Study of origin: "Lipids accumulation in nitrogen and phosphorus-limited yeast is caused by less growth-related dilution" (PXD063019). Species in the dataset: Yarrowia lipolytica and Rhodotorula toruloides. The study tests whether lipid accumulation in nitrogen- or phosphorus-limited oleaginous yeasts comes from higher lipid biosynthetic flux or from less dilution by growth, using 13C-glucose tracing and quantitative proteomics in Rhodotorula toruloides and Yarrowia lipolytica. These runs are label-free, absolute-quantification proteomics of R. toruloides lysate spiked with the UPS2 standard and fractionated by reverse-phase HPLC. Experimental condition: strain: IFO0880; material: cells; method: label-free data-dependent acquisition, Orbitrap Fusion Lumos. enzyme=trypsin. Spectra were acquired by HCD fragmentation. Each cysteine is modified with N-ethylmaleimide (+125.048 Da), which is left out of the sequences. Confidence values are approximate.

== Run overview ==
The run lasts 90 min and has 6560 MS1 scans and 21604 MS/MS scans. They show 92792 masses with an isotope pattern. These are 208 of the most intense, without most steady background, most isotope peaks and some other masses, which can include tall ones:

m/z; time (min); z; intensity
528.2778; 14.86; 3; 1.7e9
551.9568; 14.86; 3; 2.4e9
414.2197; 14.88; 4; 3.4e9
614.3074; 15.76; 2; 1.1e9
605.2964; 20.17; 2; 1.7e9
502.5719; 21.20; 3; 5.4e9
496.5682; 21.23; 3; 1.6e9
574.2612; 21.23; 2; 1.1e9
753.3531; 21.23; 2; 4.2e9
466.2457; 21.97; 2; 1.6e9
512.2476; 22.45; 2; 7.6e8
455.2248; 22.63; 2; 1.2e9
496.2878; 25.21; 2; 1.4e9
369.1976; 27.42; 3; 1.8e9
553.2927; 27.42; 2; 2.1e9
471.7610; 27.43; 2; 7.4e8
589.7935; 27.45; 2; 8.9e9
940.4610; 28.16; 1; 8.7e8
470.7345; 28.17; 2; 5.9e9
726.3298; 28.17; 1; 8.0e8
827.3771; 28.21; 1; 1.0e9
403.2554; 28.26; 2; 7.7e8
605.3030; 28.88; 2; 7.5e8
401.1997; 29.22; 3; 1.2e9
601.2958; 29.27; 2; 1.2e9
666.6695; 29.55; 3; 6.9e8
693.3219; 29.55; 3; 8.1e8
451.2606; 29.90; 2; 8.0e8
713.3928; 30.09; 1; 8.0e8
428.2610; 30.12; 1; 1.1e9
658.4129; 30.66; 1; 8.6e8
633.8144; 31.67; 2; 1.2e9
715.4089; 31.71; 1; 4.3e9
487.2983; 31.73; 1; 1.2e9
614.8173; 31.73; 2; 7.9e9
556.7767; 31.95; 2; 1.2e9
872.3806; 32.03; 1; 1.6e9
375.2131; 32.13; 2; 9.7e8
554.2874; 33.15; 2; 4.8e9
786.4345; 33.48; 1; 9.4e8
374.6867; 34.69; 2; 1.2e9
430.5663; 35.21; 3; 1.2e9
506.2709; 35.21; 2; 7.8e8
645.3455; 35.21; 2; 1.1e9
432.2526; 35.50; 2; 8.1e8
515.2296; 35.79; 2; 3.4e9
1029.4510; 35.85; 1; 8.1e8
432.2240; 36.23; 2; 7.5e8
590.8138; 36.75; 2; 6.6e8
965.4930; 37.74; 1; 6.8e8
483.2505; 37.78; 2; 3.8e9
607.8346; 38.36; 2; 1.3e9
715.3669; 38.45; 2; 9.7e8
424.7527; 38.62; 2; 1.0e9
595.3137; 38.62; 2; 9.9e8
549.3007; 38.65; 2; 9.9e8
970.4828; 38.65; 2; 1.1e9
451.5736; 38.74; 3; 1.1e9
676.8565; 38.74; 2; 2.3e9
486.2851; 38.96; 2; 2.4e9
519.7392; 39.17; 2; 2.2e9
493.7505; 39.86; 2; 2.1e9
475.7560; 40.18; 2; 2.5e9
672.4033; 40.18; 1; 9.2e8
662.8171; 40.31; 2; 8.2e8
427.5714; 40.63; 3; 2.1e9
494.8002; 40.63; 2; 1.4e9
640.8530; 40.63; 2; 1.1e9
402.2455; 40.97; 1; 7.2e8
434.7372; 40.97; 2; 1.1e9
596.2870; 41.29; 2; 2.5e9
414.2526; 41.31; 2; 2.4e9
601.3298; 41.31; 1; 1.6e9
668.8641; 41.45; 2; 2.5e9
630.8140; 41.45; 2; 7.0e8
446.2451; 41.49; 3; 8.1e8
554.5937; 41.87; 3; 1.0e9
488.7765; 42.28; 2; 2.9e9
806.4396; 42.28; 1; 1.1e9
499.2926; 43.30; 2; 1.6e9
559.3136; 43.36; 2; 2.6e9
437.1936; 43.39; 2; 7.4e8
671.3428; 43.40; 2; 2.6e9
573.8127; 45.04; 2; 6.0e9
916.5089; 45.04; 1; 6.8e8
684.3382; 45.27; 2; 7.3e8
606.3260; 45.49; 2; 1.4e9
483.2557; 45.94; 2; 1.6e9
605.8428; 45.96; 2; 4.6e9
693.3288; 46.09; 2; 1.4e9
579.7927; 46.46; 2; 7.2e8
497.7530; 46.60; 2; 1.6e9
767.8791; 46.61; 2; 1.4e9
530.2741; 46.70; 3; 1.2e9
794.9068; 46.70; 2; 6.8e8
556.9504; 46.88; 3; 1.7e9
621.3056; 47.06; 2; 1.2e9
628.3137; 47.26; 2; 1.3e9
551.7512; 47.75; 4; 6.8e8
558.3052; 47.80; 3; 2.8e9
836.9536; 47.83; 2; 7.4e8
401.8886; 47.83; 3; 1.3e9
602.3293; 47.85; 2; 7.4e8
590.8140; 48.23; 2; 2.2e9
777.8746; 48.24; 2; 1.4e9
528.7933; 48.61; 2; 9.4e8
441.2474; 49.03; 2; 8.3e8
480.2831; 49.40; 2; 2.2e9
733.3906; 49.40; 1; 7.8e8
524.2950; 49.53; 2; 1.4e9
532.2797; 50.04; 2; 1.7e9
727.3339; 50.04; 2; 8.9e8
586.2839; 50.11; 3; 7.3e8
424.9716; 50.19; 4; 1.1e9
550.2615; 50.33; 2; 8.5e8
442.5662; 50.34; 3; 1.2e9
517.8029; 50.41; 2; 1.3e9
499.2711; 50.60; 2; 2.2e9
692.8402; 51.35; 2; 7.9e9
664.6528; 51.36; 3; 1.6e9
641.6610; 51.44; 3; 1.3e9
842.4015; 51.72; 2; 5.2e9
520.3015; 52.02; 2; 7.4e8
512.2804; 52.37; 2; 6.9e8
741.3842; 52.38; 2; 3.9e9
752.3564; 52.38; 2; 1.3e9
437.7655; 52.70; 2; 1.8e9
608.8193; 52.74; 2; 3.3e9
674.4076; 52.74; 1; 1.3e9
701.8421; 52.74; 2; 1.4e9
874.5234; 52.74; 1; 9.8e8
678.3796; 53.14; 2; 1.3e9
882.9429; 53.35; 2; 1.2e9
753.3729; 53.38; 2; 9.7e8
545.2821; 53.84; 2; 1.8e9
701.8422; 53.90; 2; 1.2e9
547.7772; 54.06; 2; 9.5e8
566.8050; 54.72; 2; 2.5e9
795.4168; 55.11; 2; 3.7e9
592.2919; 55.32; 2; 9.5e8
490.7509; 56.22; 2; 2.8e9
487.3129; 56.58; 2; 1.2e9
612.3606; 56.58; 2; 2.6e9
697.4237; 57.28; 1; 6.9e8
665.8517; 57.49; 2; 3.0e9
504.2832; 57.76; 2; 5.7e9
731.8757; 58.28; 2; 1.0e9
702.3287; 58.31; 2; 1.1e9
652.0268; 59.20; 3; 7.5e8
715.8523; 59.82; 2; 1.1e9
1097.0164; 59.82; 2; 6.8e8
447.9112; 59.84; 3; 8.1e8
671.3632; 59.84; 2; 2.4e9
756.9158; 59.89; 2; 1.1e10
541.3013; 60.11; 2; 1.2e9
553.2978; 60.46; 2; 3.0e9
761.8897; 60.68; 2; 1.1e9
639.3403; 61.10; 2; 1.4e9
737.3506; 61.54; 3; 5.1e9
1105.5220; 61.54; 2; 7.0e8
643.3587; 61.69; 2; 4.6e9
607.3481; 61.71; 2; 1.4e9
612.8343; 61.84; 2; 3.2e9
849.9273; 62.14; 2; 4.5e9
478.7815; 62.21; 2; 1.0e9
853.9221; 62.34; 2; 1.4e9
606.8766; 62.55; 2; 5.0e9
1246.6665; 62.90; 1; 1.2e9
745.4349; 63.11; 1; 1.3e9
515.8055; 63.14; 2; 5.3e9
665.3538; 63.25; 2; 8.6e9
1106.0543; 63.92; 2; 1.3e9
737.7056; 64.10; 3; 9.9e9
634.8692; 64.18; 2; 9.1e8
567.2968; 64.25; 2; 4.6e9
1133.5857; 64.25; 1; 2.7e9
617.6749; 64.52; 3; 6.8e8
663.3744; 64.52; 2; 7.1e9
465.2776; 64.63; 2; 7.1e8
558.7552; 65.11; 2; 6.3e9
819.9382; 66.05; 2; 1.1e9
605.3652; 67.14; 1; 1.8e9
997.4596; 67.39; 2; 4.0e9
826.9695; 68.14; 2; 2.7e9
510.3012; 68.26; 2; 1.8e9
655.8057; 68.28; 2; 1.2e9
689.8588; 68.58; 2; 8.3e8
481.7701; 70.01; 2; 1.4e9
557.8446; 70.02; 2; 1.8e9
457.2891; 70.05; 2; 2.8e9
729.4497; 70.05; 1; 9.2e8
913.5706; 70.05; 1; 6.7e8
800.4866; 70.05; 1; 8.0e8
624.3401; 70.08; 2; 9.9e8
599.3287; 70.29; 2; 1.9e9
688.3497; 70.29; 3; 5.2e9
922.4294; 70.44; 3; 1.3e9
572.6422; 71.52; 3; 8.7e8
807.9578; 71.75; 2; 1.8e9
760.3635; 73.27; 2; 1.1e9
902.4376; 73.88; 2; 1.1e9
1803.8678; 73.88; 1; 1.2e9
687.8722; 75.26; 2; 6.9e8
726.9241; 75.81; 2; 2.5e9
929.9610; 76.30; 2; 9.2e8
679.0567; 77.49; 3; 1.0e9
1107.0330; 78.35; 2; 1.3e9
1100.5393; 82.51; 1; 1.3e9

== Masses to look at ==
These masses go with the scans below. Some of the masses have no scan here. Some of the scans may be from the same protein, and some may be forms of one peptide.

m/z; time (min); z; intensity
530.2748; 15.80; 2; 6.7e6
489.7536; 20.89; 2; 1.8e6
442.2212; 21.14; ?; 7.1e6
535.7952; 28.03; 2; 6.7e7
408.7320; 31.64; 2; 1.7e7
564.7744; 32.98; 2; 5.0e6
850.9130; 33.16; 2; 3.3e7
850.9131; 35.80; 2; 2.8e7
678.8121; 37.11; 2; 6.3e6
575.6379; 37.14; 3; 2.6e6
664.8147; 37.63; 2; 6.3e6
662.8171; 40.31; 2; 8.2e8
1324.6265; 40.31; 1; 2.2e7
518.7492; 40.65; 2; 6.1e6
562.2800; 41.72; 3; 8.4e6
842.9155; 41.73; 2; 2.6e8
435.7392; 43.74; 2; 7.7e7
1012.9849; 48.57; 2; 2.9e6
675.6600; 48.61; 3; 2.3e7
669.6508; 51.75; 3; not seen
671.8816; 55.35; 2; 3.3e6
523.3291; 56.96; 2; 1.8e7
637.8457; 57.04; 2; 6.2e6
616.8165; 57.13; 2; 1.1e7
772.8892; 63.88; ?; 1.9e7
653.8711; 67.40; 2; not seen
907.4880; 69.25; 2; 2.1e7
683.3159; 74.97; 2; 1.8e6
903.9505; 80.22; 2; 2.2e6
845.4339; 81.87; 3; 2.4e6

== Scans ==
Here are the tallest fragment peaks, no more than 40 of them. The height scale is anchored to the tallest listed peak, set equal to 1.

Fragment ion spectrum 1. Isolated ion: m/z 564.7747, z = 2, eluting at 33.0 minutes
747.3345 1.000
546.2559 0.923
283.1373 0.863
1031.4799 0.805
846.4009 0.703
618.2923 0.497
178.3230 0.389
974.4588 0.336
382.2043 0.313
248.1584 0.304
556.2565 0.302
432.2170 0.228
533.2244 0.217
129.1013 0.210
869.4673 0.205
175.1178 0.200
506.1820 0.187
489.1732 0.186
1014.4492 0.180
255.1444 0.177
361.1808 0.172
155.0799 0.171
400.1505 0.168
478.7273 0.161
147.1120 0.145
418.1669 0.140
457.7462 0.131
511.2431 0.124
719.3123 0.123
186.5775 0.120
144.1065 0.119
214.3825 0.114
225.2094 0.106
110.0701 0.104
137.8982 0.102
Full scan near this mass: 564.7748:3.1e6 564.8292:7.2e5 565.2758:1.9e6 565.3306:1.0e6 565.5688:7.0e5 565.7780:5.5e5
Candidate peptides:
  PGQVEWAGER, 99%
Peak identities: b2 = 155.0799, y1 = 175.1178, a3 = 255.1444, b3 = 283.1373, y3 = 361.1808, b4 = 382.2043, y4 = 432.2170, y8-H2O++ = 478.7273, b5 = 511.2431, precursor-NH3++ = 556.2565, y5 = 618.2923, y6 = 747.3345, y7 = 846.4009, y8 = 974.4588, y9-NH3 = 1014.4492, y9 = 1031.4799

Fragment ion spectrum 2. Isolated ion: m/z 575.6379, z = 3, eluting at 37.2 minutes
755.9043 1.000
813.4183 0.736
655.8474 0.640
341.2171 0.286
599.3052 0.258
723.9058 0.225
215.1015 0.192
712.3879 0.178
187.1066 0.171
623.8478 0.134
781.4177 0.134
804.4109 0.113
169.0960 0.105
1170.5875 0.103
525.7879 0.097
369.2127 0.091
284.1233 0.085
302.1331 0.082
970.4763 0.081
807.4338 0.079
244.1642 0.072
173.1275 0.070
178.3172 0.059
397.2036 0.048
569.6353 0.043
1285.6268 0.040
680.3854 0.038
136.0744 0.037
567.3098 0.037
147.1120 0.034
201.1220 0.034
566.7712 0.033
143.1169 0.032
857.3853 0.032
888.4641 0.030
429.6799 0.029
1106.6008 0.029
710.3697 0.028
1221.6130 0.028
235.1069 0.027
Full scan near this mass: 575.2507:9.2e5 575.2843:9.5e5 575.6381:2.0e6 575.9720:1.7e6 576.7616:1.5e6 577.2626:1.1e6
Candidate peptides:
  VDSIIM(ox)SRPSGGPAPPK, 99%
Peak identities: y1 = 147.1120, internal PA = 169.0960, internal SI-CO = 173.1275, a2 = 187.1066, internal SI = 201.1220, b2 = 215.1015, y2 = 244.1642, b3-H2O = 284.1233, b3 = 302.1331, y3 = 341.2171, b4-H2O = 397.2036, y11++ = 525.7879, precursor-H2O+++ = 569.6353, y12++ = 599.3052, y13-CH4SO++ = 623.8478, y13++ = 655.8474, y14-CH4SO++ = 680.3854, y14++ = 712.3879, y15-CH4SO++ = 723.9058, y15++ = 755.9043, y16-CH4SO++ = 781.4177, y16-H2O++ = 804.4109, y9 = 807.4338, y16++ = 813.4183

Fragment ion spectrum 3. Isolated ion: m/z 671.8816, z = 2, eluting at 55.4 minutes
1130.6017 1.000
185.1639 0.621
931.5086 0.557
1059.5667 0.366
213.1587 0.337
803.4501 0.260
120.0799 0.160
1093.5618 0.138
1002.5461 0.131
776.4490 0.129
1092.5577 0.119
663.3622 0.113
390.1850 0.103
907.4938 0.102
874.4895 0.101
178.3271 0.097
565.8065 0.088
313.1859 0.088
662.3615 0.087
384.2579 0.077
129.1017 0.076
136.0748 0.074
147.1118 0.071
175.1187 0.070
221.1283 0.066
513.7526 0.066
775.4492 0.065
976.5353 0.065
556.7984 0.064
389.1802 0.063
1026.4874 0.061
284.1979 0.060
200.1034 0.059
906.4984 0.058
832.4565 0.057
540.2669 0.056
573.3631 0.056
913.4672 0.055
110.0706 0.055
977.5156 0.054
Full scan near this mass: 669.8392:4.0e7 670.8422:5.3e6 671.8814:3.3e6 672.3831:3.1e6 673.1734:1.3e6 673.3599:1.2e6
Candidate peptides:
  LVAGAGATELELAK, 99%
Peak identities: y1-H2O = 129.1017, y1 = 147.1118, a2 = 185.1639, internal AGA = 200.1034, b2 = 213.1587, b3 = 284.1979, y12-H2O++ = 556.7984, y12++ = 565.8065, y5 = 573.3631, precursor-NH3++ = 663.3622, y7 = 803.4501, y8 = 874.4895, y9 = 931.5086, y10 = 1002.5461, y11 = 1059.5667, y12 = 1130.6017

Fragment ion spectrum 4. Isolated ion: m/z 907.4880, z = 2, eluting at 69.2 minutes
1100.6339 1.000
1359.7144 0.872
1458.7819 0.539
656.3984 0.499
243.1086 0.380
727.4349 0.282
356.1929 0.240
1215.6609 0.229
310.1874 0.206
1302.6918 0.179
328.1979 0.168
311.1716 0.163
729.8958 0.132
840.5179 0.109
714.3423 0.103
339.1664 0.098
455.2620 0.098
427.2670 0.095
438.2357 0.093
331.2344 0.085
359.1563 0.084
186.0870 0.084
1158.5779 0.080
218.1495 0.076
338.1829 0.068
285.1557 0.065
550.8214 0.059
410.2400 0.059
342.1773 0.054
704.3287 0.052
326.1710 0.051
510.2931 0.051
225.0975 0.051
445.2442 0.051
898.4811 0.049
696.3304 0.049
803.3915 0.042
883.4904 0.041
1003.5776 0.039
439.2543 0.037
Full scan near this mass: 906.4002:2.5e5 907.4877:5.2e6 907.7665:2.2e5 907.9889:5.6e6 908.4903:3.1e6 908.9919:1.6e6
Candidate peptides:
  ANGIVGSDPYLAPEVIAK, 99%
Peak identities: b2 = 186.0870, y2 = 218.1495, b3-H2O = 225.0975, b3 = 243.1086, internal NGI = 285.1557, internal PEV = 326.1710, a4 = 328.1979, y3 = 331.2344, b4-H2O = 338.1829, b4-NH3 = 339.1664, b4 = 356.1929, internal VGSD = 359.1563, a5 = 427.2670, b5-NH3 = 438.2357, internal PEVI = 439.2543, internal PYLA = 445.2442, b5 = 455.2620, internal PEVIA = 510.2931, y10++ = 550.8214, y6 = 656.3984, b8-H2O = 696.3304, b8 = 714.3423, y7 = 727.4349, y14++ = 729.8958, y8 = 840.5179, precursor-H2O++ = 898.4811, y9 = 1003.5776, y10 = 1100.6339, b12 = 1158.5779, y11 = 1215.6609, y12 = 1302.6918, y13 = 1359.7144, y14 = 1458.7819

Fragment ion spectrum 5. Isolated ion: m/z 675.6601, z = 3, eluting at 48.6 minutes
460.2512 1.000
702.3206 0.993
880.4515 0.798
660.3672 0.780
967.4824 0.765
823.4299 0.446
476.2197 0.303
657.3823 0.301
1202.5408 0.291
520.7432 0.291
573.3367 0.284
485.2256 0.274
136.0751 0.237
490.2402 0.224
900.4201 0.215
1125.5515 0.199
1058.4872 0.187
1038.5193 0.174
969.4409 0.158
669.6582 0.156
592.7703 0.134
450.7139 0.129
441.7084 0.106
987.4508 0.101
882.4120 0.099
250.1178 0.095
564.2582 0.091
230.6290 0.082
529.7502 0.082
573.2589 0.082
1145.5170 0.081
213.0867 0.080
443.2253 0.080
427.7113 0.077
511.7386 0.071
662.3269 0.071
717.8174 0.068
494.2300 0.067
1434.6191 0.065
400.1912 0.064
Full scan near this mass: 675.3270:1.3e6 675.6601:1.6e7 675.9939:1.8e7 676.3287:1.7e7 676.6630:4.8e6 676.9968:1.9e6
Candidate peptides:
  RFGEPDPTSASGYSLPSTR, 99%
Peak identities: imm. Y = 136.0751, internal PD = 213.0867, y4++ = 230.6290, b7++ = 400.1912, b8-H2O++ = 441.7084, y4-NH3 = 443.2253, b8++ = 450.7139, y4 = 460.2512, b9-H2O++ = 485.2256, b4 = 490.2402, b9++ = 494.2300, b10-H2O++ = 520.7432, b10++ = 529.7502, b11-H2O++ = 564.2582, b11++ = 573.2589, y5 = 573.3367, b12-H2O++ = 592.7703, y6 = 660.3672, y13++ = 662.3269, precursor-H2O+++ = 669.6582, b6 = 702.3206, b14-H2O++ = 717.8174, y7 = 823.4299, y8 = 880.4515, b8-H2O = 882.4120, b8 = 900.4201, y9 = 967.4824, b9-H2O = 969.4409, b9 = 987.4508, y10 = 1038.5193, b10 = 1058.4872, y11 = 1125.5515, b11 = 1145.5170, b12 = 1202.5408, b14-H2O = 1434.6191

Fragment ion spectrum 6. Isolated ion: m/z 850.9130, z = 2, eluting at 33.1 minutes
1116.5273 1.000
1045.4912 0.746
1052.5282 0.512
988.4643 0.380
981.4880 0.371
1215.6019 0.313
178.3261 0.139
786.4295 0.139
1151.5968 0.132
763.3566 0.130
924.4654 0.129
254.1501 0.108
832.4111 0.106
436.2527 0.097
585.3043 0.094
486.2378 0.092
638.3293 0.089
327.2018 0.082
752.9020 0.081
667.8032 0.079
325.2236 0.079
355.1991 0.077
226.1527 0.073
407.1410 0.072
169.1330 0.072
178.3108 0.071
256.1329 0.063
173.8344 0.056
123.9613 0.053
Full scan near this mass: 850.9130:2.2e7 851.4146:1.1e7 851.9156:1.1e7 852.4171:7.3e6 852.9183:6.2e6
Candidate peptides:
  MTGPVVAGPQGM(ox)QQQR, 90%
Peak identities: internal GPV = 254.1501, internal TGP = 256.1329, internal VVAG = 327.2018, internal TGPV = 355.1991, b5 = 486.2378, b6 = 585.3043, b7-H2O = 638.3293, y6 = 763.3566, y8-CH4SO = 924.4654, y9-CH4SO = 981.4880, y8 = 988.4643, y9 = 1045.4912, y10-CH4SO = 1052.5282, y10 = 1116.5273, y11-CH4SO = 1151.5968, y11 = 1215.6019

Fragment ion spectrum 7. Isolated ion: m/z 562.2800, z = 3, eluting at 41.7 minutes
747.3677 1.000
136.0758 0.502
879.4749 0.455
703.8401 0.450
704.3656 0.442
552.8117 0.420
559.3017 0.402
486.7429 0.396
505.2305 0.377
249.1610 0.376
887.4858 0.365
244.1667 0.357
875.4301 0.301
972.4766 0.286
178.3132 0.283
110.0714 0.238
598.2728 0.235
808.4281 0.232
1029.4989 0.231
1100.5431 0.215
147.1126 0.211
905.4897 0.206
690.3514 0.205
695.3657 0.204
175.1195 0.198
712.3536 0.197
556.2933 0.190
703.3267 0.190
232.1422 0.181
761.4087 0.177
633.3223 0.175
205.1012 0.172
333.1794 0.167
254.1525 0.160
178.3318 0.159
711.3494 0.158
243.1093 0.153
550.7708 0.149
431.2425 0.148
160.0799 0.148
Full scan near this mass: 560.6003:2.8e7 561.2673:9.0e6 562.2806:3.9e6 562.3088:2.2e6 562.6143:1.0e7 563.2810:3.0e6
Against scan 6, this peptide measures about 15.99 Da lighter. Shifted by that mass: that scan's y6 to 747.3677, y8 to 972.4766, y9 to 1029.4989, y10 to 1100.5431.
Candidate peptides:
  MTGPVVAGPQGMQQQR, 99%
Peak identities: y1 = 175.1195, a2 = 205.1012, internal GPV = 254.1525, y3 = 431.2425, y8++ = 486.7429, y10++ = 550.7708, precursor-H2O+++ = 556.2933, y4 = 559.3017, y5 = 690.3514, b8-H2O = 695.3657, y6 = 747.3677, y7 = 875.4301, y8 = 972.4766, y9 = 1029.4989, y10 = 1100.5431

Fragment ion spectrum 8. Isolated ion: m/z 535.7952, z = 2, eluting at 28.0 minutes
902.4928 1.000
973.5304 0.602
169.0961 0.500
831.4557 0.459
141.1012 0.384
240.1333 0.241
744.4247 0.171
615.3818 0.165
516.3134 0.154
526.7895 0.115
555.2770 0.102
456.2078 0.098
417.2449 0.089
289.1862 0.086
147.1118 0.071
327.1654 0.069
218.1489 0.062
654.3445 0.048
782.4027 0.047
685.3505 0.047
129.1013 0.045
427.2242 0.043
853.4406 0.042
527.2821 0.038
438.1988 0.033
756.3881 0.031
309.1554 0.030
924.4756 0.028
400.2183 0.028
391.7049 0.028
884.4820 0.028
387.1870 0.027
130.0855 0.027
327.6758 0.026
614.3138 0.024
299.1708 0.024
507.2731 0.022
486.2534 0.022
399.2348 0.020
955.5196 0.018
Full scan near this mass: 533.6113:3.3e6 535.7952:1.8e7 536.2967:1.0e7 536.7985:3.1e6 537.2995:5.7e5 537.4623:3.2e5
Candidate peptides:
  PAASEVVQAAK, 90%
Peak identities: y1-H2O = 129.1013, y1-NH3 = 130.0855, a2 = 141.1012, y1 = 147.1118, b2 = 169.0961, y2 = 218.1489, b3 = 240.1333, y3 = 289.1862, a4 = 299.1708, b4-H2O = 309.1554, b4 = 327.1654, internal ASEV = 387.1870, y4-H2O = 399.2348, y4-NH3 = 400.2183, y4 = 417.2449, b5-H2O = 438.1988, b5 = 456.2078, y5 = 516.3134, precursor-H2O++ = 526.7895, precursor-NH3++ = 527.2821, b6 = 555.2770, y6 = 615.3818, b7 = 654.3445, y7 = 744.4247, b8 = 782.4027, y8 = 831.4557, b9 = 853.4406, y9-H2O = 884.4820, y9 = 902.4928, b10 = 924.4756, y10-H2O = 955.5196, y10 = 973.5304

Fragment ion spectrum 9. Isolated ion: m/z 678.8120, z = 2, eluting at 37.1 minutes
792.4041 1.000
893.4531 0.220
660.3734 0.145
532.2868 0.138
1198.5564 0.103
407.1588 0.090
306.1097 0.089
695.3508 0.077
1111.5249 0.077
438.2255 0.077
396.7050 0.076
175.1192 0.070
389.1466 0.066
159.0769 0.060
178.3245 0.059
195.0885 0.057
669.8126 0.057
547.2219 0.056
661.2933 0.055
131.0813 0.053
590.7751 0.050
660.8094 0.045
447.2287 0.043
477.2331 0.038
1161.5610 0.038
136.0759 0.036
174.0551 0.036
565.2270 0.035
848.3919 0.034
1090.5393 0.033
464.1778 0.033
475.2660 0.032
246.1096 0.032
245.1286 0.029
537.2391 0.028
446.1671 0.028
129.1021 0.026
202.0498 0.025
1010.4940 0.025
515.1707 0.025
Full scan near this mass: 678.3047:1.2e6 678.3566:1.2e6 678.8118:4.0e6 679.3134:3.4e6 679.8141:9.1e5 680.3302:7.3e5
Candidate peptides:
  SASW(diox)TPYGGATAR, 90%
Peak identities: a2 = 131.0813, imm. Y = 136.0759, b2 = 159.0769, y1 = 175.1192, b3 = 246.1096, internal SW(diox) = 306.1097, internal SW(diox)T-H2O = 389.1466, y8++ = 396.7050, internal SW(diox)T = 407.1588, y9-H2O++ = 438.2255, b4-H2O = 446.1671, y9++ = 447.2287, b4 = 464.1778, y5 = 475.2660, y6 = 532.2868, b5-H2O = 547.2219, b5 = 565.2270, y11-H2O++ = 590.7751, precursor-H2O++ = 669.8126, y7 = 695.3508, y8 = 792.4041, y9 = 893.4531, y10 = 1111.5249, y11 = 1198.5564

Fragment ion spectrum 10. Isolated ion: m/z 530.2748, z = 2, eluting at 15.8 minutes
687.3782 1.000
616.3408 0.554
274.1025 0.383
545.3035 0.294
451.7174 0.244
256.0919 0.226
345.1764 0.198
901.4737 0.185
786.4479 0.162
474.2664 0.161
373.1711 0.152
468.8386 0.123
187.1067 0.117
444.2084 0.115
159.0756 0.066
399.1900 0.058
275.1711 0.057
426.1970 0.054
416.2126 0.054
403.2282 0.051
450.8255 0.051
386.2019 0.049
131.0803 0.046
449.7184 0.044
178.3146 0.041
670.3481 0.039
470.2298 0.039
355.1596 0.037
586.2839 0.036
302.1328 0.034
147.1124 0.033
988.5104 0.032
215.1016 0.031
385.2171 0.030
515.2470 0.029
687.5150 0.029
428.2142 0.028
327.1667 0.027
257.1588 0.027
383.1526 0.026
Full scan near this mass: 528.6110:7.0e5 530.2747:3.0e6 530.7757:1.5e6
Candidate peptides:
  ASDVAAAAQQK, 99%
Peak identities: a2 = 131.0803, y1 = 147.1124, b2 = 159.0756, internal DV-CO = 187.1067, internal DV = 215.1016, b3-H2O = 256.0919, y2-H2O = 257.1588, b3 = 274.1025, y2 = 275.1711, internal SDV = 302.1328, a4 = 345.1764, b4-H2O = 355.1596, b4 = 373.1711, y8-NH3++ = 385.2171, y3-NH3 = 386.2019, y3 = 403.2282, a5 = 416.2126, b5-H2O = 426.1970, b5 = 444.2084, y4 = 474.2664, b6 = 515.2470, y5 = 545.3035, b7 = 586.2839, y6 = 616.3408, y7-NH3 = 670.3481, y7 = 687.3782, y8 = 786.4479, y9 = 901.4737, y10 = 988.5104

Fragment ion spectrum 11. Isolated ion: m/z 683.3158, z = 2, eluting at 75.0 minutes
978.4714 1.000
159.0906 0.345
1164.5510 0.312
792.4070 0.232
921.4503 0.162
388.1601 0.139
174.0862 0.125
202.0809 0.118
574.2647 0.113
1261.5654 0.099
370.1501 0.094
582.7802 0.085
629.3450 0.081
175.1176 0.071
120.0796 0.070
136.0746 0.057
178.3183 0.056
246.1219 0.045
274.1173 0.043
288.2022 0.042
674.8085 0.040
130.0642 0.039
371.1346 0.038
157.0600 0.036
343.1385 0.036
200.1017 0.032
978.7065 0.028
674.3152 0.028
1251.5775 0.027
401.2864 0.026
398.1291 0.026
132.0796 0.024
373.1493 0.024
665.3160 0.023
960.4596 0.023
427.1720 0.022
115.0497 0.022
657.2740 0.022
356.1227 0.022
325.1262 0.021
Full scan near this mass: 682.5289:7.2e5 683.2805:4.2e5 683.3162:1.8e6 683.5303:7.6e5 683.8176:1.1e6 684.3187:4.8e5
Candidate peptides:
  NSWGEYCLLR, 99%
Peak identities: imm. Y = 136.0746, imm. W = 159.0906, a2 = 174.0862, y1 = 175.1176, b2 = 202.0809, internal SW-CO = 246.1219, internal SW = 274.1173, y2 = 288.2022, b3-H2O = 370.1501, b3-NH3 = 371.1346, internal WGE = 373.1493, b3 = 388.1601, y3 = 401.2864, b4-H2O = 427.1720, y8-NH3++ = 574.2647, y8++ = 582.7802, y4 = 629.3450, precursor-H2O++ = 674.3152, precursor-NH3++ = 674.8085, y5 = 792.4070, y6 = 921.4503, y7-H2O = 960.4596, y7 = 978.4714, y8 = 1164.5510, y9 = 1251.5775

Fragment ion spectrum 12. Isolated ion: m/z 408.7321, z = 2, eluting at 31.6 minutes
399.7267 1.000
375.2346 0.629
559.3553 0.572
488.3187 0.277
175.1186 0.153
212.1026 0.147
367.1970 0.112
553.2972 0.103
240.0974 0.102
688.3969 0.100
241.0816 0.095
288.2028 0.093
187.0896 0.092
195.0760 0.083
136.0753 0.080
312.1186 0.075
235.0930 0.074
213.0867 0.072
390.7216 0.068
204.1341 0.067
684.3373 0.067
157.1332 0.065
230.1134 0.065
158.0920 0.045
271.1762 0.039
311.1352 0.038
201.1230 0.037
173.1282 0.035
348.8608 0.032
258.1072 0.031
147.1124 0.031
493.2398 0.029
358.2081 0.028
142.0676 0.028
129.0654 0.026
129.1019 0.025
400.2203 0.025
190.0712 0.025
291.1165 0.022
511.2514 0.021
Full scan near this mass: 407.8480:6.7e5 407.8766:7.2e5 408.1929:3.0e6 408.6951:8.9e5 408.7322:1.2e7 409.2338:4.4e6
Candidate peptides:
  QEALSIR, 98%
Peak identities: y1-NH3 = 158.0920, internal LS-CO = 173.1282, y1 = 175.1186, internal LS = 201.1230, a2 = 230.1134, b2-H2O = 240.0974, b2-NH3 = 241.0816, b2 = 258.1072, y2-NH3 = 271.1762, y2 = 288.2028, b3-H2O = 311.1352, b3-NH3 = 312.1186, y3-NH3 = 358.2081, y3 = 375.2346, precursor-H2O++ = 399.7267, precursor-NH3++ = 400.2203, y4 = 488.3187, b5-H2O = 511.2514, y5 = 559.3553, y6 = 688.3969

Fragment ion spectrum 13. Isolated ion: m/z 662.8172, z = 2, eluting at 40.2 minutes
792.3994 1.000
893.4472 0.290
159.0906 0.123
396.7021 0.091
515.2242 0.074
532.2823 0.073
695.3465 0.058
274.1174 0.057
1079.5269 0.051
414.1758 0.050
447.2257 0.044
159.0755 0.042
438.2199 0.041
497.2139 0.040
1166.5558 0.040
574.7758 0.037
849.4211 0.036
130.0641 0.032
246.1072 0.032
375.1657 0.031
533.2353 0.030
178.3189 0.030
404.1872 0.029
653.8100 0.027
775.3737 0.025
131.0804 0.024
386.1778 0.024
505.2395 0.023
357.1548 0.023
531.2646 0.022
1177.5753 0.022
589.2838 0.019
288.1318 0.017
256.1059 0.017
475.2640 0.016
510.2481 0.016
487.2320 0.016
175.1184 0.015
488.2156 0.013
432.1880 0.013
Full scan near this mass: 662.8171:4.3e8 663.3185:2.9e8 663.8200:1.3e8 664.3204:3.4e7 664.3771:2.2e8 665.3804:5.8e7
Relative to scan 9, the neutral mass is about 31.99 Da lighter. Recurring here: scan 9's y1, y5, y6, y7, y8, y8++, y9 and y9++. Moved by the same mass: that scan's b4 to 432.1880, b5 to 533.2353, y10 to 1079.5269, y11 to 1166.5558.
Candidate peptides:
  SASWTPYGGATAR, 99%
Peak identities: a2 = 131.0804, b2 = 159.0755, imm. W = 159.0906, y1 = 175.1184, b3 = 246.1072, internal SW-H2O = 256.1059, internal SW = 274.1174, internal WT = 288.1318, internal SWT-H2O = 357.1548, internal SWT = 375.1657, y8++ = 396.7021, b4-H2O = 414.1758, b4 = 432.1880, y9-H2O++ = 438.2199, y9++ = 447.2257, y5 = 475.2640, a5 = 505.2395, b5-H2O = 515.2242, y10-H2O++ = 531.2646, y6 = 532.2823, b5 = 533.2353, y11-H2O++ = 574.7758, precursor-H2O++ = 653.8100, y7 = 695.3465, y8-NH3 = 775.3737, y8 = 792.3994, y9 = 893.4472, y10 = 1079.5269, y11 = 1166.5558

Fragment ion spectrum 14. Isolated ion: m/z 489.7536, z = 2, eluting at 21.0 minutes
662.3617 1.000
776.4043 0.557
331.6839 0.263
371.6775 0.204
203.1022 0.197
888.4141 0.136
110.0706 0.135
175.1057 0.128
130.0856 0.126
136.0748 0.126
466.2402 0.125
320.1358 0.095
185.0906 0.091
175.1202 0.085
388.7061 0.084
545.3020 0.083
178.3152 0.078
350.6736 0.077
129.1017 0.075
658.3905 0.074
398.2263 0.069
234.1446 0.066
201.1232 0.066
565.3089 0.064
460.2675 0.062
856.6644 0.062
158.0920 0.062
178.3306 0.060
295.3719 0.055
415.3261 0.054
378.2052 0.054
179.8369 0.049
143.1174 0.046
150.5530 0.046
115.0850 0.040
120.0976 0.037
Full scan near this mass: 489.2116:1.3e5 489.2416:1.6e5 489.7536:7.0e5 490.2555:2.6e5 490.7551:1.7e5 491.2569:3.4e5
Candidate peptides:
  TTNPVYQR, 99%
Peak identities: imm. Y = 136.0748, y1-NH3 = 158.0920, a2 = 175.1057, y1 = 175.1202, b2-H2O = 185.0906, b2 = 203.1022, y5++ = 331.6839, y6++ = 388.7061, y3 = 466.2402, y4 = 565.3089, y5 = 662.3617, y6 = 776.4043

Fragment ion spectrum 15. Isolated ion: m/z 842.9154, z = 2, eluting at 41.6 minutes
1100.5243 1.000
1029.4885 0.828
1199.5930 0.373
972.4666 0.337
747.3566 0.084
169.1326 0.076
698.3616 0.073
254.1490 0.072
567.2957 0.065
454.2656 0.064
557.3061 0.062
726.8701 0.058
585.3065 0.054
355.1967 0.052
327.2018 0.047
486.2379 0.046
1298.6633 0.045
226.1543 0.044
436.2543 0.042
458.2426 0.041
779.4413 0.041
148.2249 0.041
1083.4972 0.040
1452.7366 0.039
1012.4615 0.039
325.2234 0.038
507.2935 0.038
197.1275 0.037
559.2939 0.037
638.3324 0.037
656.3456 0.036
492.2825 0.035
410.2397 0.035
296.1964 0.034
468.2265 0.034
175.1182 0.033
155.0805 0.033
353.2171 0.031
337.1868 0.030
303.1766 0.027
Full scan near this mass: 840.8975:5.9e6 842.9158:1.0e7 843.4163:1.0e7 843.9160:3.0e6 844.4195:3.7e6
Same neutral mass as scan 7, at another charge and at about the same time. Recurring here: scan 7's y1, y4, y6, y8, y9 and y10.
Candidate peptides:
  MTGPVVAGPQGMQQQR, 99%
Peak identities: internal GP = 155.0805, internal PV-CO = 169.1326, y1 = 175.1182, internal PV = 197.1275, internal GPV = 254.1490, internal PVV = 296.1964, y2 = 303.1766, internal VVAG = 327.2018, internal GPVV = 353.2171, internal TGPV = 355.1967, a5 = 458.2426, b5-H2O = 468.2265, b5 = 486.2379, y4 = 559.2939, b6-H2O = 567.2957, b6 = 585.3065, b7-H2O = 638.3324, b7 = 656.3456, y13++ = 698.3616, y14++ = 726.8701, y6 = 747.3566, y8 = 972.4666, y9-NH3 = 1012.4615, y9 = 1029.4885, y10-NH3 = 1083.4972, y10 = 1100.5243, y11 = 1199.5930, y12 = 1298.6633, y14 = 1452.7366

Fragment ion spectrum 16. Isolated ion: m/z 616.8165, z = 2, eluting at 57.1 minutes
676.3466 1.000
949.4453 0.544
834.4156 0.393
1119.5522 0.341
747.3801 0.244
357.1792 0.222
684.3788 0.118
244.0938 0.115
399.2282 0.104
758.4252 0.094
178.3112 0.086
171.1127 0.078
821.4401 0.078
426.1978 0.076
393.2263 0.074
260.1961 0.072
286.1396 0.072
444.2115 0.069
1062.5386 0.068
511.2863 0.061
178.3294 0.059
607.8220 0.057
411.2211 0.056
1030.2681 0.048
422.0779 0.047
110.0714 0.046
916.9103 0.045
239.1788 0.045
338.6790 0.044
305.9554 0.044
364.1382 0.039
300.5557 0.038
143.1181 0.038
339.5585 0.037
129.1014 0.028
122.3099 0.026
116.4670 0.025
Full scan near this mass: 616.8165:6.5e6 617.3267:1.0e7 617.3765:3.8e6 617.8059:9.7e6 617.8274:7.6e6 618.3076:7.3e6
Candidate peptides:
  IGLDSAPADFAR, 99%
Peak identities: a2 = 143.1181, b2 = 171.1127, internal GLD = 286.1396, y6++ = 338.6790, y3 = 393.2263, b4 = 399.2282, precursor-H2O++ = 607.8220, y6 = 676.3466, y7 = 747.3801, y8 = 834.4156, y9 = 949.4453, y10 = 1062.5386, y11 = 1119.5522

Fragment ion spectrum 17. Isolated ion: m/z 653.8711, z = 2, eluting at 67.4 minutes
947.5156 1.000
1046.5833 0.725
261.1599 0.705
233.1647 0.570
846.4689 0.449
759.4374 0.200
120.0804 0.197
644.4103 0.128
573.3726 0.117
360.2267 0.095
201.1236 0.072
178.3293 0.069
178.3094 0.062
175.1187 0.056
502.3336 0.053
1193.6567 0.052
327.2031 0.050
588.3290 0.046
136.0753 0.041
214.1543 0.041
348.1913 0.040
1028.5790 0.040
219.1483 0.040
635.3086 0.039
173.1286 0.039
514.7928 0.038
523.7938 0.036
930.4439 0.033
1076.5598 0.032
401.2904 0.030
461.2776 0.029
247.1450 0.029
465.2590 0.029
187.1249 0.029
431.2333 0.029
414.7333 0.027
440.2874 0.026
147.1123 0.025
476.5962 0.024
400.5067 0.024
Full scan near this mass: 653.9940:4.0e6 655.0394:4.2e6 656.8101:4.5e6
Candidate peptides:
  LFVTSDAATIIR, 99%
Peak identities: imm. F = 120.0804, internal VT-CO = 173.1286, y1 = 175.1187, internal VT = 201.1236, internal FV-CO = 219.1483, a2 = 233.1647, internal FV = 247.1450, b2 = 261.1599, internal FVT = 348.1913, b3 = 360.2267, y3 = 401.2904, y8-H2O++ = 414.7333, b4 = 461.2776, y9-H2O++ = 465.2590, y4 = 502.3336, y10-H2O++ = 514.7928, y10++ = 523.7938, y5 = 573.3726, y11-H2O++ = 588.3290, y6 = 644.4103, y7 = 759.4374, y8 = 846.4689, y9 = 947.5156, y10-H2O = 1028.5790, y10 = 1046.5833, y11 = 1193.6567

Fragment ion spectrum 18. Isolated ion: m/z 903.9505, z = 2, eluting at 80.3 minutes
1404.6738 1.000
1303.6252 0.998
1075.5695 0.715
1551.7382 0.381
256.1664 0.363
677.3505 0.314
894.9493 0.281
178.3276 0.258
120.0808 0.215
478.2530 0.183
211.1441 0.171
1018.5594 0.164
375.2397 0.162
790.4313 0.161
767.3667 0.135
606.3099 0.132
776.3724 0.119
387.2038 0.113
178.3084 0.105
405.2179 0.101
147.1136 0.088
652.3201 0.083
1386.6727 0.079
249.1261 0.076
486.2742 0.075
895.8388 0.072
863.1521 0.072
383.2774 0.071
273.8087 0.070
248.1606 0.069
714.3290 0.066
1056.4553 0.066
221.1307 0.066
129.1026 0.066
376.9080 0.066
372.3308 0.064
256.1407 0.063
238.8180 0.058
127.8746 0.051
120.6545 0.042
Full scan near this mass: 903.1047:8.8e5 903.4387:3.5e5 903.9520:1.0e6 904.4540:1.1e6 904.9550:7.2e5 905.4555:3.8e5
Candidate peptides:
  VGVFTCGIDIAQTETK, 99%
Peak identities: imm. F = 120.0808, a2 = 129.1026, y1 = 147.1136, internal FT-CO = 221.1307, y2 = 248.1606, internal FT = 249.1261, b3 = 256.1664, internal GVFT = 405.2179, y4 = 478.2530, b5-H2O = 486.2742, y5 = 606.3099, y11++ = 652.3201, y6 = 677.3505, b6-H2O = 714.3290, y13-H2O++ = 767.3667, y13++ = 776.3724, y7 = 790.4313, precursor-H2O++ = 894.9493, y9 = 1018.5594, y10 = 1075.5695, y11 = 1303.6252, y12-H2O = 1386.6727, y12 = 1404.6738, y13 = 1551.7382

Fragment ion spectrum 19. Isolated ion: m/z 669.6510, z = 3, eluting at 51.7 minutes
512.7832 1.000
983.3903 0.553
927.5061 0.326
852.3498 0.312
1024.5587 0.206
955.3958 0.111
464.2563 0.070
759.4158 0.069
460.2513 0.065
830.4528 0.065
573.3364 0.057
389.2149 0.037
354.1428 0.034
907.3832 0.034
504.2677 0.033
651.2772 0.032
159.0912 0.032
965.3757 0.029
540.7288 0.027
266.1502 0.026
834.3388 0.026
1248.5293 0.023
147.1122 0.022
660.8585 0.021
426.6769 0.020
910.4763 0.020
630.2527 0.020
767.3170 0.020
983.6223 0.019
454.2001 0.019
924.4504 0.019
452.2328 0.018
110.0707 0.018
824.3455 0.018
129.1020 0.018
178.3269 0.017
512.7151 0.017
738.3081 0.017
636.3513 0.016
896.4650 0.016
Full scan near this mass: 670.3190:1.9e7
Candidate peptides:
  TDHPEASGGMPPAWLANQK, 99%
Peak identities: imm. H = 110.0707, y1-H2O = 129.1020, y1 = 147.1122, imm. W = 159.0912, internal PPA = 266.1502, b3 = 354.1428, y3 = 389.2149, b9++ = 426.6769, internal PPAW = 452.2328, y4 = 460.2513, y8++ = 464.2563, y9-NH3++ = 504.2677, y9++ = 512.7832, b11++ = 540.7288, y5 = 573.3364, internal PPAWLA = 636.3513, b6 = 651.2772, b7 = 738.3081, y6 = 759.4158, y7 = 830.4528, b9-H2O = 834.3388, b9 = 852.3498, y8-NH3 = 910.4763, y8 = 927.5061, a10 = 955.3958, b10-H2O = 965.3757, b10 = 983.3903, y9 = 1024.5587, b13 = 1248.5293

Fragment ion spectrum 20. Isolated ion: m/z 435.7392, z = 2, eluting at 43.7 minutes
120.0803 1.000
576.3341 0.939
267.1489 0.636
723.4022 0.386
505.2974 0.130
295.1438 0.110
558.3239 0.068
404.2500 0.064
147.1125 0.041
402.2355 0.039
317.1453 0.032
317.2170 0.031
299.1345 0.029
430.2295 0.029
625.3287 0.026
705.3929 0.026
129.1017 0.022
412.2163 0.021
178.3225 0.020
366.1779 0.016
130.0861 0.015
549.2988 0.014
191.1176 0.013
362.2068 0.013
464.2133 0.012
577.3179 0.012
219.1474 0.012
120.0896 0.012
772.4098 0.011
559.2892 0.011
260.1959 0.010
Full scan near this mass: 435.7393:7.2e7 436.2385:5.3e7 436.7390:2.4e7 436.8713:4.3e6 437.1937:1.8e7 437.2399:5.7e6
Candidate peptides:
  FFATSGIK, 99%
Peak identities: imm. F = 120.0803, y1-H2O = 129.1017, y1-NH3 = 130.0861, y1 = 147.1125, y2 = 260.1959, a2 = 267.1489, b2 = 295.1438, internal ATSG = 317.1453, y3 = 317.2170, y7++ = 362.2068, b3 = 366.1779, y4 = 404.2500, y5 = 505.2974, y6-H2O = 558.3239, y6 = 576.3341, y7-H2O = 705.3929, y7 = 723.4022

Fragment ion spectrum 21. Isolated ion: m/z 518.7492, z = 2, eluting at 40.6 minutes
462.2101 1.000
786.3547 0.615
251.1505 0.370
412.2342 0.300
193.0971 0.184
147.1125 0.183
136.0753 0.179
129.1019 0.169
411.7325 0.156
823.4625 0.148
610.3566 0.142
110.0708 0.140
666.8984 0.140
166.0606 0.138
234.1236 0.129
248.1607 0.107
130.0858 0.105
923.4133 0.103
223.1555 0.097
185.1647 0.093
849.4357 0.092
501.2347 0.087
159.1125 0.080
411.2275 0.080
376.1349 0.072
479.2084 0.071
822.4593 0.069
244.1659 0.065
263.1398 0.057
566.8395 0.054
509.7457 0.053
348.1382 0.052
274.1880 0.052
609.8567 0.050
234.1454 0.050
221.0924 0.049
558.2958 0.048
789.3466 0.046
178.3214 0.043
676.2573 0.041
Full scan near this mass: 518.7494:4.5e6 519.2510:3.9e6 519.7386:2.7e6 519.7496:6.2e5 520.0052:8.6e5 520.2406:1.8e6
Candidate peptides:
  LHCFYTK, 99%
Peak identities: imm. H = 110.0708, y1-H2O = 129.1019, y1-NH3 = 130.0858, imm. Y = 136.0753, y1 = 147.1125, a2 = 223.1555, y2 = 248.1607, b2 = 251.1505, internal CF-CO = 348.1382, internal CF = 376.1349, y3 = 411.2275, y6++ = 462.2101, b3 = 479.2084, precursor-H2O++ = 509.7457, y4 = 558.2958, internal HCFY = 676.2573, y5 = 786.3547, b5 = 789.3466, y6 = 923.4133

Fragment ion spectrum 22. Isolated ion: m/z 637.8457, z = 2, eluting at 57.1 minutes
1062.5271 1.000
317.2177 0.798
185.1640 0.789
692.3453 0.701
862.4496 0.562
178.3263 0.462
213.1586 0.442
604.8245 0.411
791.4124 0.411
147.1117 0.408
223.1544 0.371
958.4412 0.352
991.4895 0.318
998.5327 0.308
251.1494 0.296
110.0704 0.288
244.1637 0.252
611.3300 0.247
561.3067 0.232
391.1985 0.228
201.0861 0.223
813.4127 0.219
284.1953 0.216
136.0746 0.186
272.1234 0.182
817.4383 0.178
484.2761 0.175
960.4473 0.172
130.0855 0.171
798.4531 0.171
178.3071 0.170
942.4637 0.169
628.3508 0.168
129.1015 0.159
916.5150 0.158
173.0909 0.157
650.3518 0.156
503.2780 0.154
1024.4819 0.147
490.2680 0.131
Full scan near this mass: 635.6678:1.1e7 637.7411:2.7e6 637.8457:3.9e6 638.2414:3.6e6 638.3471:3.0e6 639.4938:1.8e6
Candidate peptides:
  LVAEAVMAVM(ox)PK, 99%
Peak identities: y1-H2O = 129.1015, y1-NH3 = 130.0855, y1 = 147.1117, internal AE-CO = 173.0909, a2 = 185.1640, internal AE = 201.0861, b2 = 213.1586, y2 = 244.1637, internal AEA = 272.1234, b3 = 284.1953, y3 = 391.1985, b5 = 484.2761, y4 = 490.2680, y5 = 561.3067, y6 = 692.3453, y7 = 791.4124, y8-CH4SO = 798.4531, y8 = 862.4496, y9 = 991.4895, y10-CH4SO = 998.5327, y10 = 1062.5271

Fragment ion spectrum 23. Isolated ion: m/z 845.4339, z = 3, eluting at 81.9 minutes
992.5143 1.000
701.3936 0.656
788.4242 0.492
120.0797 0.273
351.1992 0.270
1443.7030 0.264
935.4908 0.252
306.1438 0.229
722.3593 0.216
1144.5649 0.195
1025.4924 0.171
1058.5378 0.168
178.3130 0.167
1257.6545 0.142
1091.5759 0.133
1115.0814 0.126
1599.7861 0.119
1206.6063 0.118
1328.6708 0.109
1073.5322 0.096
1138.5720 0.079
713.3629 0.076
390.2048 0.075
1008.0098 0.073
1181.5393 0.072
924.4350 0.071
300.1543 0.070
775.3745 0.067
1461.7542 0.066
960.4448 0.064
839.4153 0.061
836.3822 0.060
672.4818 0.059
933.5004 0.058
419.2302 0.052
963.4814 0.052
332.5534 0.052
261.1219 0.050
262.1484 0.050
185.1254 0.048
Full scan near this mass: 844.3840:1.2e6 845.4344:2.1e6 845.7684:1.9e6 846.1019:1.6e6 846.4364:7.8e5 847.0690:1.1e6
Candidate peptides:
  SAFLTSDTHIALADVGFSPTLSQR, 99%
Peak identities: imm. F = 120.0797, internal LAD = 300.1543, b3 = 306.1438, y6++ = 351.1992, y3 = 390.2048, b4 = 419.2302, y6 = 701.3936, b14-H2O++ = 713.3629, b14++ = 722.3593, y7 = 788.4242, precursor-H2O+++ = 839.4153, y8 = 935.4908, b9 = 960.4448, y9 = 992.5143, y19++ = 1008.0098, y20++ = 1058.5378, b10 = 1073.5322, y10 = 1091.5759, y21++ = 1115.0814, b11 = 1144.5649, y11 = 1206.6063, b12 = 1257.6545, b13 = 1328.6708, b14 = 1443.7030, y14 = 1461.7542, b16 = 1599.7861

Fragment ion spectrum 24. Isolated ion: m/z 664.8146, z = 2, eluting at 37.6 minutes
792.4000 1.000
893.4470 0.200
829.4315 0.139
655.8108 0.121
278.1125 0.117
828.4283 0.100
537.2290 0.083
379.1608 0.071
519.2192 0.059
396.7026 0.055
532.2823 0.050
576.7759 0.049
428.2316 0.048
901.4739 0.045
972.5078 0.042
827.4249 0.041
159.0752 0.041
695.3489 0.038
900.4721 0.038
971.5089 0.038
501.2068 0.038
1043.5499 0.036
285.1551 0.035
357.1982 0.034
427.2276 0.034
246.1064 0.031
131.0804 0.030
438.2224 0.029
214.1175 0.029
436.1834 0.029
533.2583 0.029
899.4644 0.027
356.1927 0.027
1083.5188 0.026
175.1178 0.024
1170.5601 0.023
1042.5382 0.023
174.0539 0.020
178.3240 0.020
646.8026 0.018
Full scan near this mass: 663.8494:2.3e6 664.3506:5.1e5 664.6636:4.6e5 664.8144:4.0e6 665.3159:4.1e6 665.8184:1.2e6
Against scan 13, the neutral mass is about 3.99 Da heavier. Recurring here: that scan's b2, b3, y1, y6, y7, y8, y8++ and y9. Shifted by that mass: that scan's b4 to 436.1834, b5 to 537.2290, y10 to 1083.5188, y11 to 1170.5601.
Candidate peptides:
  SASW(kyn)TPYGGATAR, 90%
Peak identities: a2 = 131.0804, b2 = 159.0752, y1 = 175.1178, b3 = 246.1064, internal SW(kyn) = 278.1125, internal SW(kyn)T = 379.1608, y8++ = 396.7026, b4 = 436.1834, y9-H2O++ = 438.2224, b5-H2O = 519.2192, y6 = 532.2823, y10-H2O++ = 533.2583, b5 = 537.2290, y11-H2O++ = 576.7759, precursor-H2O++ = 655.8108, y7 = 695.3489, y8 = 792.4000, y9 = 893.4470, y10 = 1083.5188, y11 = 1170.5601

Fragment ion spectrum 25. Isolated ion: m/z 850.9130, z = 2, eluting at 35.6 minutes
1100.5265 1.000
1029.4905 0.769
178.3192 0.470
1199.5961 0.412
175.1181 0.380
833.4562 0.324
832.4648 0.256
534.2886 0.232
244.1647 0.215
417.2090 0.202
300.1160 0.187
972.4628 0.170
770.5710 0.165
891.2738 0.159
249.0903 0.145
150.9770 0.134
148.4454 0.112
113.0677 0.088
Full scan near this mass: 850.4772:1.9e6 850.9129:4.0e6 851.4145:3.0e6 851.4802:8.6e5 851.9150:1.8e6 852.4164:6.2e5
Against scan 7, the neutral mass is about 15.99 Da heavier. The peaks in common include scan 7's y1, y8, y9 and y10.
Candidate peptides:
  M(ox)TGPVVAGPQGMQQQR, 90%
Peak identities: y1 = 175.1181, b2 = 249.0903, y8 = 972.4628, y9 = 1029.4905, y10 = 1100.5265, y11 = 1199.5961

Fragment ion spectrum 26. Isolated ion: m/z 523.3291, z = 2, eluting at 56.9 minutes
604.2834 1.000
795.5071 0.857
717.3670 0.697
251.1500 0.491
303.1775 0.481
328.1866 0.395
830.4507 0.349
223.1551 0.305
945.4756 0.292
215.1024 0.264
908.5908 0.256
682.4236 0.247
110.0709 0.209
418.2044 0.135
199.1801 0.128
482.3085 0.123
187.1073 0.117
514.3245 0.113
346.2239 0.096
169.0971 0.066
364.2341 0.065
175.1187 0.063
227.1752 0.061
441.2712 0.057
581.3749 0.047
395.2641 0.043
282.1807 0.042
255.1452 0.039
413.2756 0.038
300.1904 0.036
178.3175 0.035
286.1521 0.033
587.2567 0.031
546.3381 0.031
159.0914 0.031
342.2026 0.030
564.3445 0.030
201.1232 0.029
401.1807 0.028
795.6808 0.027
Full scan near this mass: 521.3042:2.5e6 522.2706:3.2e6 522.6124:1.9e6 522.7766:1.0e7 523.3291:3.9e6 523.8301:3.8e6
Candidate peptides:
  HLLTVPLPR, 85%
  HLLTVPIPR, 10%
Peak identities (top candidate): imm. H = 110.0709, y1 = 175.1187, internal LL-CO = 199.1801, internal TV = 201.1232, a2 = 223.1551, internal LL = 227.1752, b2 = 251.1500, y2-NH3 = 255.1452, b3-H2O = 346.2239, b3 = 364.2341, y4 = 482.3085, precursor-H2O++ = 514.3245, b5-H2O = 546.3381, b5 = 564.3445, y5 = 581.3749, y6 = 682.4236, y7 = 795.5071, y8 = 908.5908
Likely interfering peptide: VDIIWDQR, 2+, precursor 522.78. Ions: b2 = 215.1024, y2 = 303.1775, b3 = 328.1866, y3 = 418.2044, b4 = 441.2712, y4 = 604.2834, y5 = 717.3670, y6 = 830.4507, y7 = 945.4756

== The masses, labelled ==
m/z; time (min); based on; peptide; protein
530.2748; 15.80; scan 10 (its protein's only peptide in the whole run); ASDVAAAAQQK; MICOS complex subunit MIC10 (A0A061B6T0) (rests on one peptide)
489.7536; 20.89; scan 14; TTNPVYQR; BY PROTMAP: gi|472581777|gb|EMS19492.1| MFS transporter, sugar:H+ symporter [Rhodosporidium toruloides NP11] gi|647402513|emb|CDR48746.1| RHTO0S20e00496g1_1 [Rhodosporidium toruloides] (A0A0K3CUF1)
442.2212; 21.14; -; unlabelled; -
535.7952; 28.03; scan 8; PAASEVVQAAK; -
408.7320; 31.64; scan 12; QEALSIR; Enhancer of mRNA-decapping protein 3 (A0A0K3CFM4)
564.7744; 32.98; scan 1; PGQVEWAGER; Proteophosphoglycan ppg4 (A0A0K3CNS6)
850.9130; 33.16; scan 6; MTGPVVAGPQGM(ox)QQQR; BY PROTMAP: gi|647399240|emb|CDR43805.1| RHTO0S08e06018g1_1 [Rhodosporidium toruloides] (A0A0K3CIN7)
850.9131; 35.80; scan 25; M(ox)TGPVVAGPQGMQQQR; BY PROTMAP: gi|647399240|emb|CDR43805.1| RHTO0S08e06018g1_1 [Rhodosporidium toruloides] (A0A0K3CIN7)
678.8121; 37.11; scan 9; SASW(diox)TPYGGATAR; BY PROTMAP: gi|472581777|gb|EMS19492.1| MFS transporter, sugar:H+ symporter [Rhodosporidium toruloides NP11] gi|647402513|emb|CDR48746.1| RHTO0S20e00496g1_1 [Rhodosporidium toruloides] (A0A0K3CUF1)
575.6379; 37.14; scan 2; VDSIIM(ox)SRPSGGPAPPK; BY PROTMAP: gi|472587108|gb|EMS24607.1| T-complex protein 1 subunit theta [Rhodosporidium toruloides NP11] gi|647394706|emb|CDR35939.1| RHTO0S01e10594g1_1 [Rhodosporidium toruloides] (A0A0K3C6U1)
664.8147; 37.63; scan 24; SASW(kyn)TPYGGATAR; BY PROTMAP: gi|472581777|gb|EMS19492.1| MFS transporter, sugar:H+ symporter [Rhodosporidium toruloides NP11] gi|647402513|emb|CDR48746.1| RHTO0S20e00496g1_1 [Rhodosporidium toruloides] (A0A0K3CUF1)
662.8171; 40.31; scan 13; SASWTPYGGATAR; BY PROTMAP: gi|472581777|gb|EMS19492.1| MFS transporter, sugar:H+ symporter [Rhodosporidium toruloides NP11] gi|647402513|emb|CDR48746.1| RHTO0S20e00496g1_1 [Rhodosporidium toruloides] (A0A0K3CUF1)
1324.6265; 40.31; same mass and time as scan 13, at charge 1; SASWTPYGGATAR; BY PROTMAP: gi|472581777|gb|EMS19492.1| MFS transporter, sugar:H+ symporter [Rhodosporidium toruloides NP11] gi|647402513|emb|CDR48746.1| RHTO0S20e00496g1_1 [Rhodosporidium toruloides] (A0A0K3CUF1)
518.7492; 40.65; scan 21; LHCFYTK; BY PROTMAP: gi|472583233|gb|EMS20876.1| RAN protein binding protein [Rhodosporidium toruloides NP11] gi|647402642|emb|CDR48855.1| RHTO0S21e00298g1_1 [Rhodosporidium toruloides] (A0A0K3CNZ3)
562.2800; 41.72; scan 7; MTGPVVAGPQGMQQQR; BY PROTMAP: gi|647399240|emb|CDR43805.1| RHTO0S08e06018g1_1 [Rhodosporidium toruloides] (A0A0K3CIN7)
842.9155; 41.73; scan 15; MTGPVVAGPQGMQQQR; BY PROTMAP: gi|647399240|emb|CDR43805.1| RHTO0S08e06018g1_1 [Rhodosporidium toruloides] (A0A0K3CIN7)
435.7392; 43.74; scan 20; FFATSGIK; BY PROTMAP: gi|472581777|gb|EMS19492.1| MFS transporter, sugar:H+ symporter [Rhodosporidium toruloides NP11] gi|647402513|emb|CDR48746.1| RHTO0S20e00496g1_1 [Rhodosporidium toruloides] (A0A0K3CUF1)
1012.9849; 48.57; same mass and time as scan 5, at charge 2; RFGEPDPTSASGYSLPSTR; BY PROTMAP: gi|472581777|gb|EMS19492.1| MFS transporter, sugar:H+ symporter [Rhodosporidium toruloides NP11] gi|647402513|emb|CDR48746.1| RHTO0S20e00496g1_1 [Rhodosporidium toruloides] (A0A0K3CUF1)
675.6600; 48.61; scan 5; RFGEPDPTSASGYSLPSTR; BY PROTMAP: gi|472581777|gb|EMS19492.1| MFS transporter, sugar:H+ symporter [Rhodosporidium toruloides NP11] gi|647402513|emb|CDR48746.1| RHTO0S20e00496g1_1 [Rhodosporidium toruloides] (A0A0K3CUF1)
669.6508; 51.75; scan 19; TDHPEASGGMPPAWLANQK; BY PROTMAP: gi|647399240|emb|CDR43805.1| RHTO0S08e06018g1_1 [Rhodosporidium toruloides] (A0A0K3CIN7)
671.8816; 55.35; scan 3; LVAGAGATELELAK; BY PROTMAP: gi|472587108|gb|EMS24607.1| T-complex protein 1 subunit theta [Rhodosporidium toruloides NP11] gi|647394706|emb|CDR35939.1| RHTO0S01e10594g1_1 [Rhodosporidium toruloides] (A0A0K3C6U1)
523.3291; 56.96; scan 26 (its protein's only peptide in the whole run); HLLTVPLPR; Dipeptidyl aminopeptidase (A0A0K3CGM0) (rests on one peptide)
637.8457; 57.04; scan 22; LVAEAVMAVM(ox)PK; BY PROTMAP: gi|472587108|gb|EMS24607.1| T-complex protein 1 subunit theta [Rhodosporidium toruloides NP11] gi|647394706|emb|CDR35939.1| RHTO0S01e10594g1_1 [Rhodosporidium toruloides] (A0A0K3C6U1)
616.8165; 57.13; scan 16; IGLDSAPADFAR; Proteophosphoglycan ppg4 (A0A0K3CNS6)
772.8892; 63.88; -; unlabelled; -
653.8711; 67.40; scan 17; LFVTSDAATIIR; BY PROTMAP: gi|472587108|gb|EMS24607.1| T-complex protein 1 subunit theta [Rhodosporidium toruloides NP11] gi|647394706|emb|CDR35939.1| RHTO0S01e10594g1_1 [Rhodosporidium toruloides] (A0A0K3C6U1)
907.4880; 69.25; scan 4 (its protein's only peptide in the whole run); ANGIVGSDPYLAPEVIAK; non-specific serine/threonine protein kinase (A0A0K3CGR2) (rests on one peptide)
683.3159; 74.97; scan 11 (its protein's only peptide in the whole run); NSWGEYCLLR; Mannosyltransferase (A0A0K3C8B8) (rests on one peptide)
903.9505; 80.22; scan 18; VGVFTCGIDIAQTETK; BY PROTMAP: gi|472587108|gb|EMS24607.1| T-complex protein 1 subunit theta [Rhodosporidium toruloides NP11] gi|647394706|emb|CDR35939.1| RHTO0S01e10594g1_1 [Rhodosporidium toruloides] (A0A0K3C6U1)
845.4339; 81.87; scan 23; SAFLTSDTHIALADVGFSPTLSQR; Enhancer of mRNA-decapping protein 3 (A0A0K3CFM4)

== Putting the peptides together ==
- Scans 1 and 16: 2 peptides of Proteophosphoglycan ppg4 (FGENESH: predicted gene_9.28, A0A0K3CNS6). These scans cover residues 393-404 and 623-632 of its 1071 residues.
- Scans 2, 3, 17, 18 and 22: 5 peptides of BY PROTMAP: gi|472587108|gb|EMS24607.1| T-complex protein 1 subunit theta [Rhodosporidium toruloides NP11] gi|647394706|emb|CDR35939.1| RHTO0S01e10594g1_1 [Rhodosporidium toruloides] (FGENESH: predicted gene_2.419, A0A0K3C6U1). These scans cover residues 71-82, 190-201, 248-263, 417-430 and 531-547 of its 555 residues.
- Scans 5, 9, 13, 14, 20 and 24: 4 peptides of BY PROTMAP: gi|472581777|gb|EMS19492.1| MFS transporter, sugar:H+ symporter [Rhodosporidium toruloides NP11] gi|647402513|emb|CDR48746.1| RHTO0S20e00496g1_1 [Rhodosporidium toruloides] (FGENESH: predicted gene_15.18, A0A0K3CUF1). These scans cover residues 88-114, 350-357 and 533-545 of its 578 residues.
- Scans 6, 7, 15, 19 and 25: 2 peptides of BY PROTMAP: gi|647399240|emb|CDR43805.1| RHTO0S08e06018g1_1 [Rhodosporidium toruloides] (FGENESH: predicted gene_5.502, A0A0K3CIN7). These scans cover residues 479-497 and 526-541 of its 867 residues.
- Scans 12 and 23: 2 peptides of Enhancer of mRNA-decapping protein 3 (FGENESH: predicted gene_6.145, A0A0K3CFM4). These scans cover residues 230-236 and 515-538 of its 560 residues.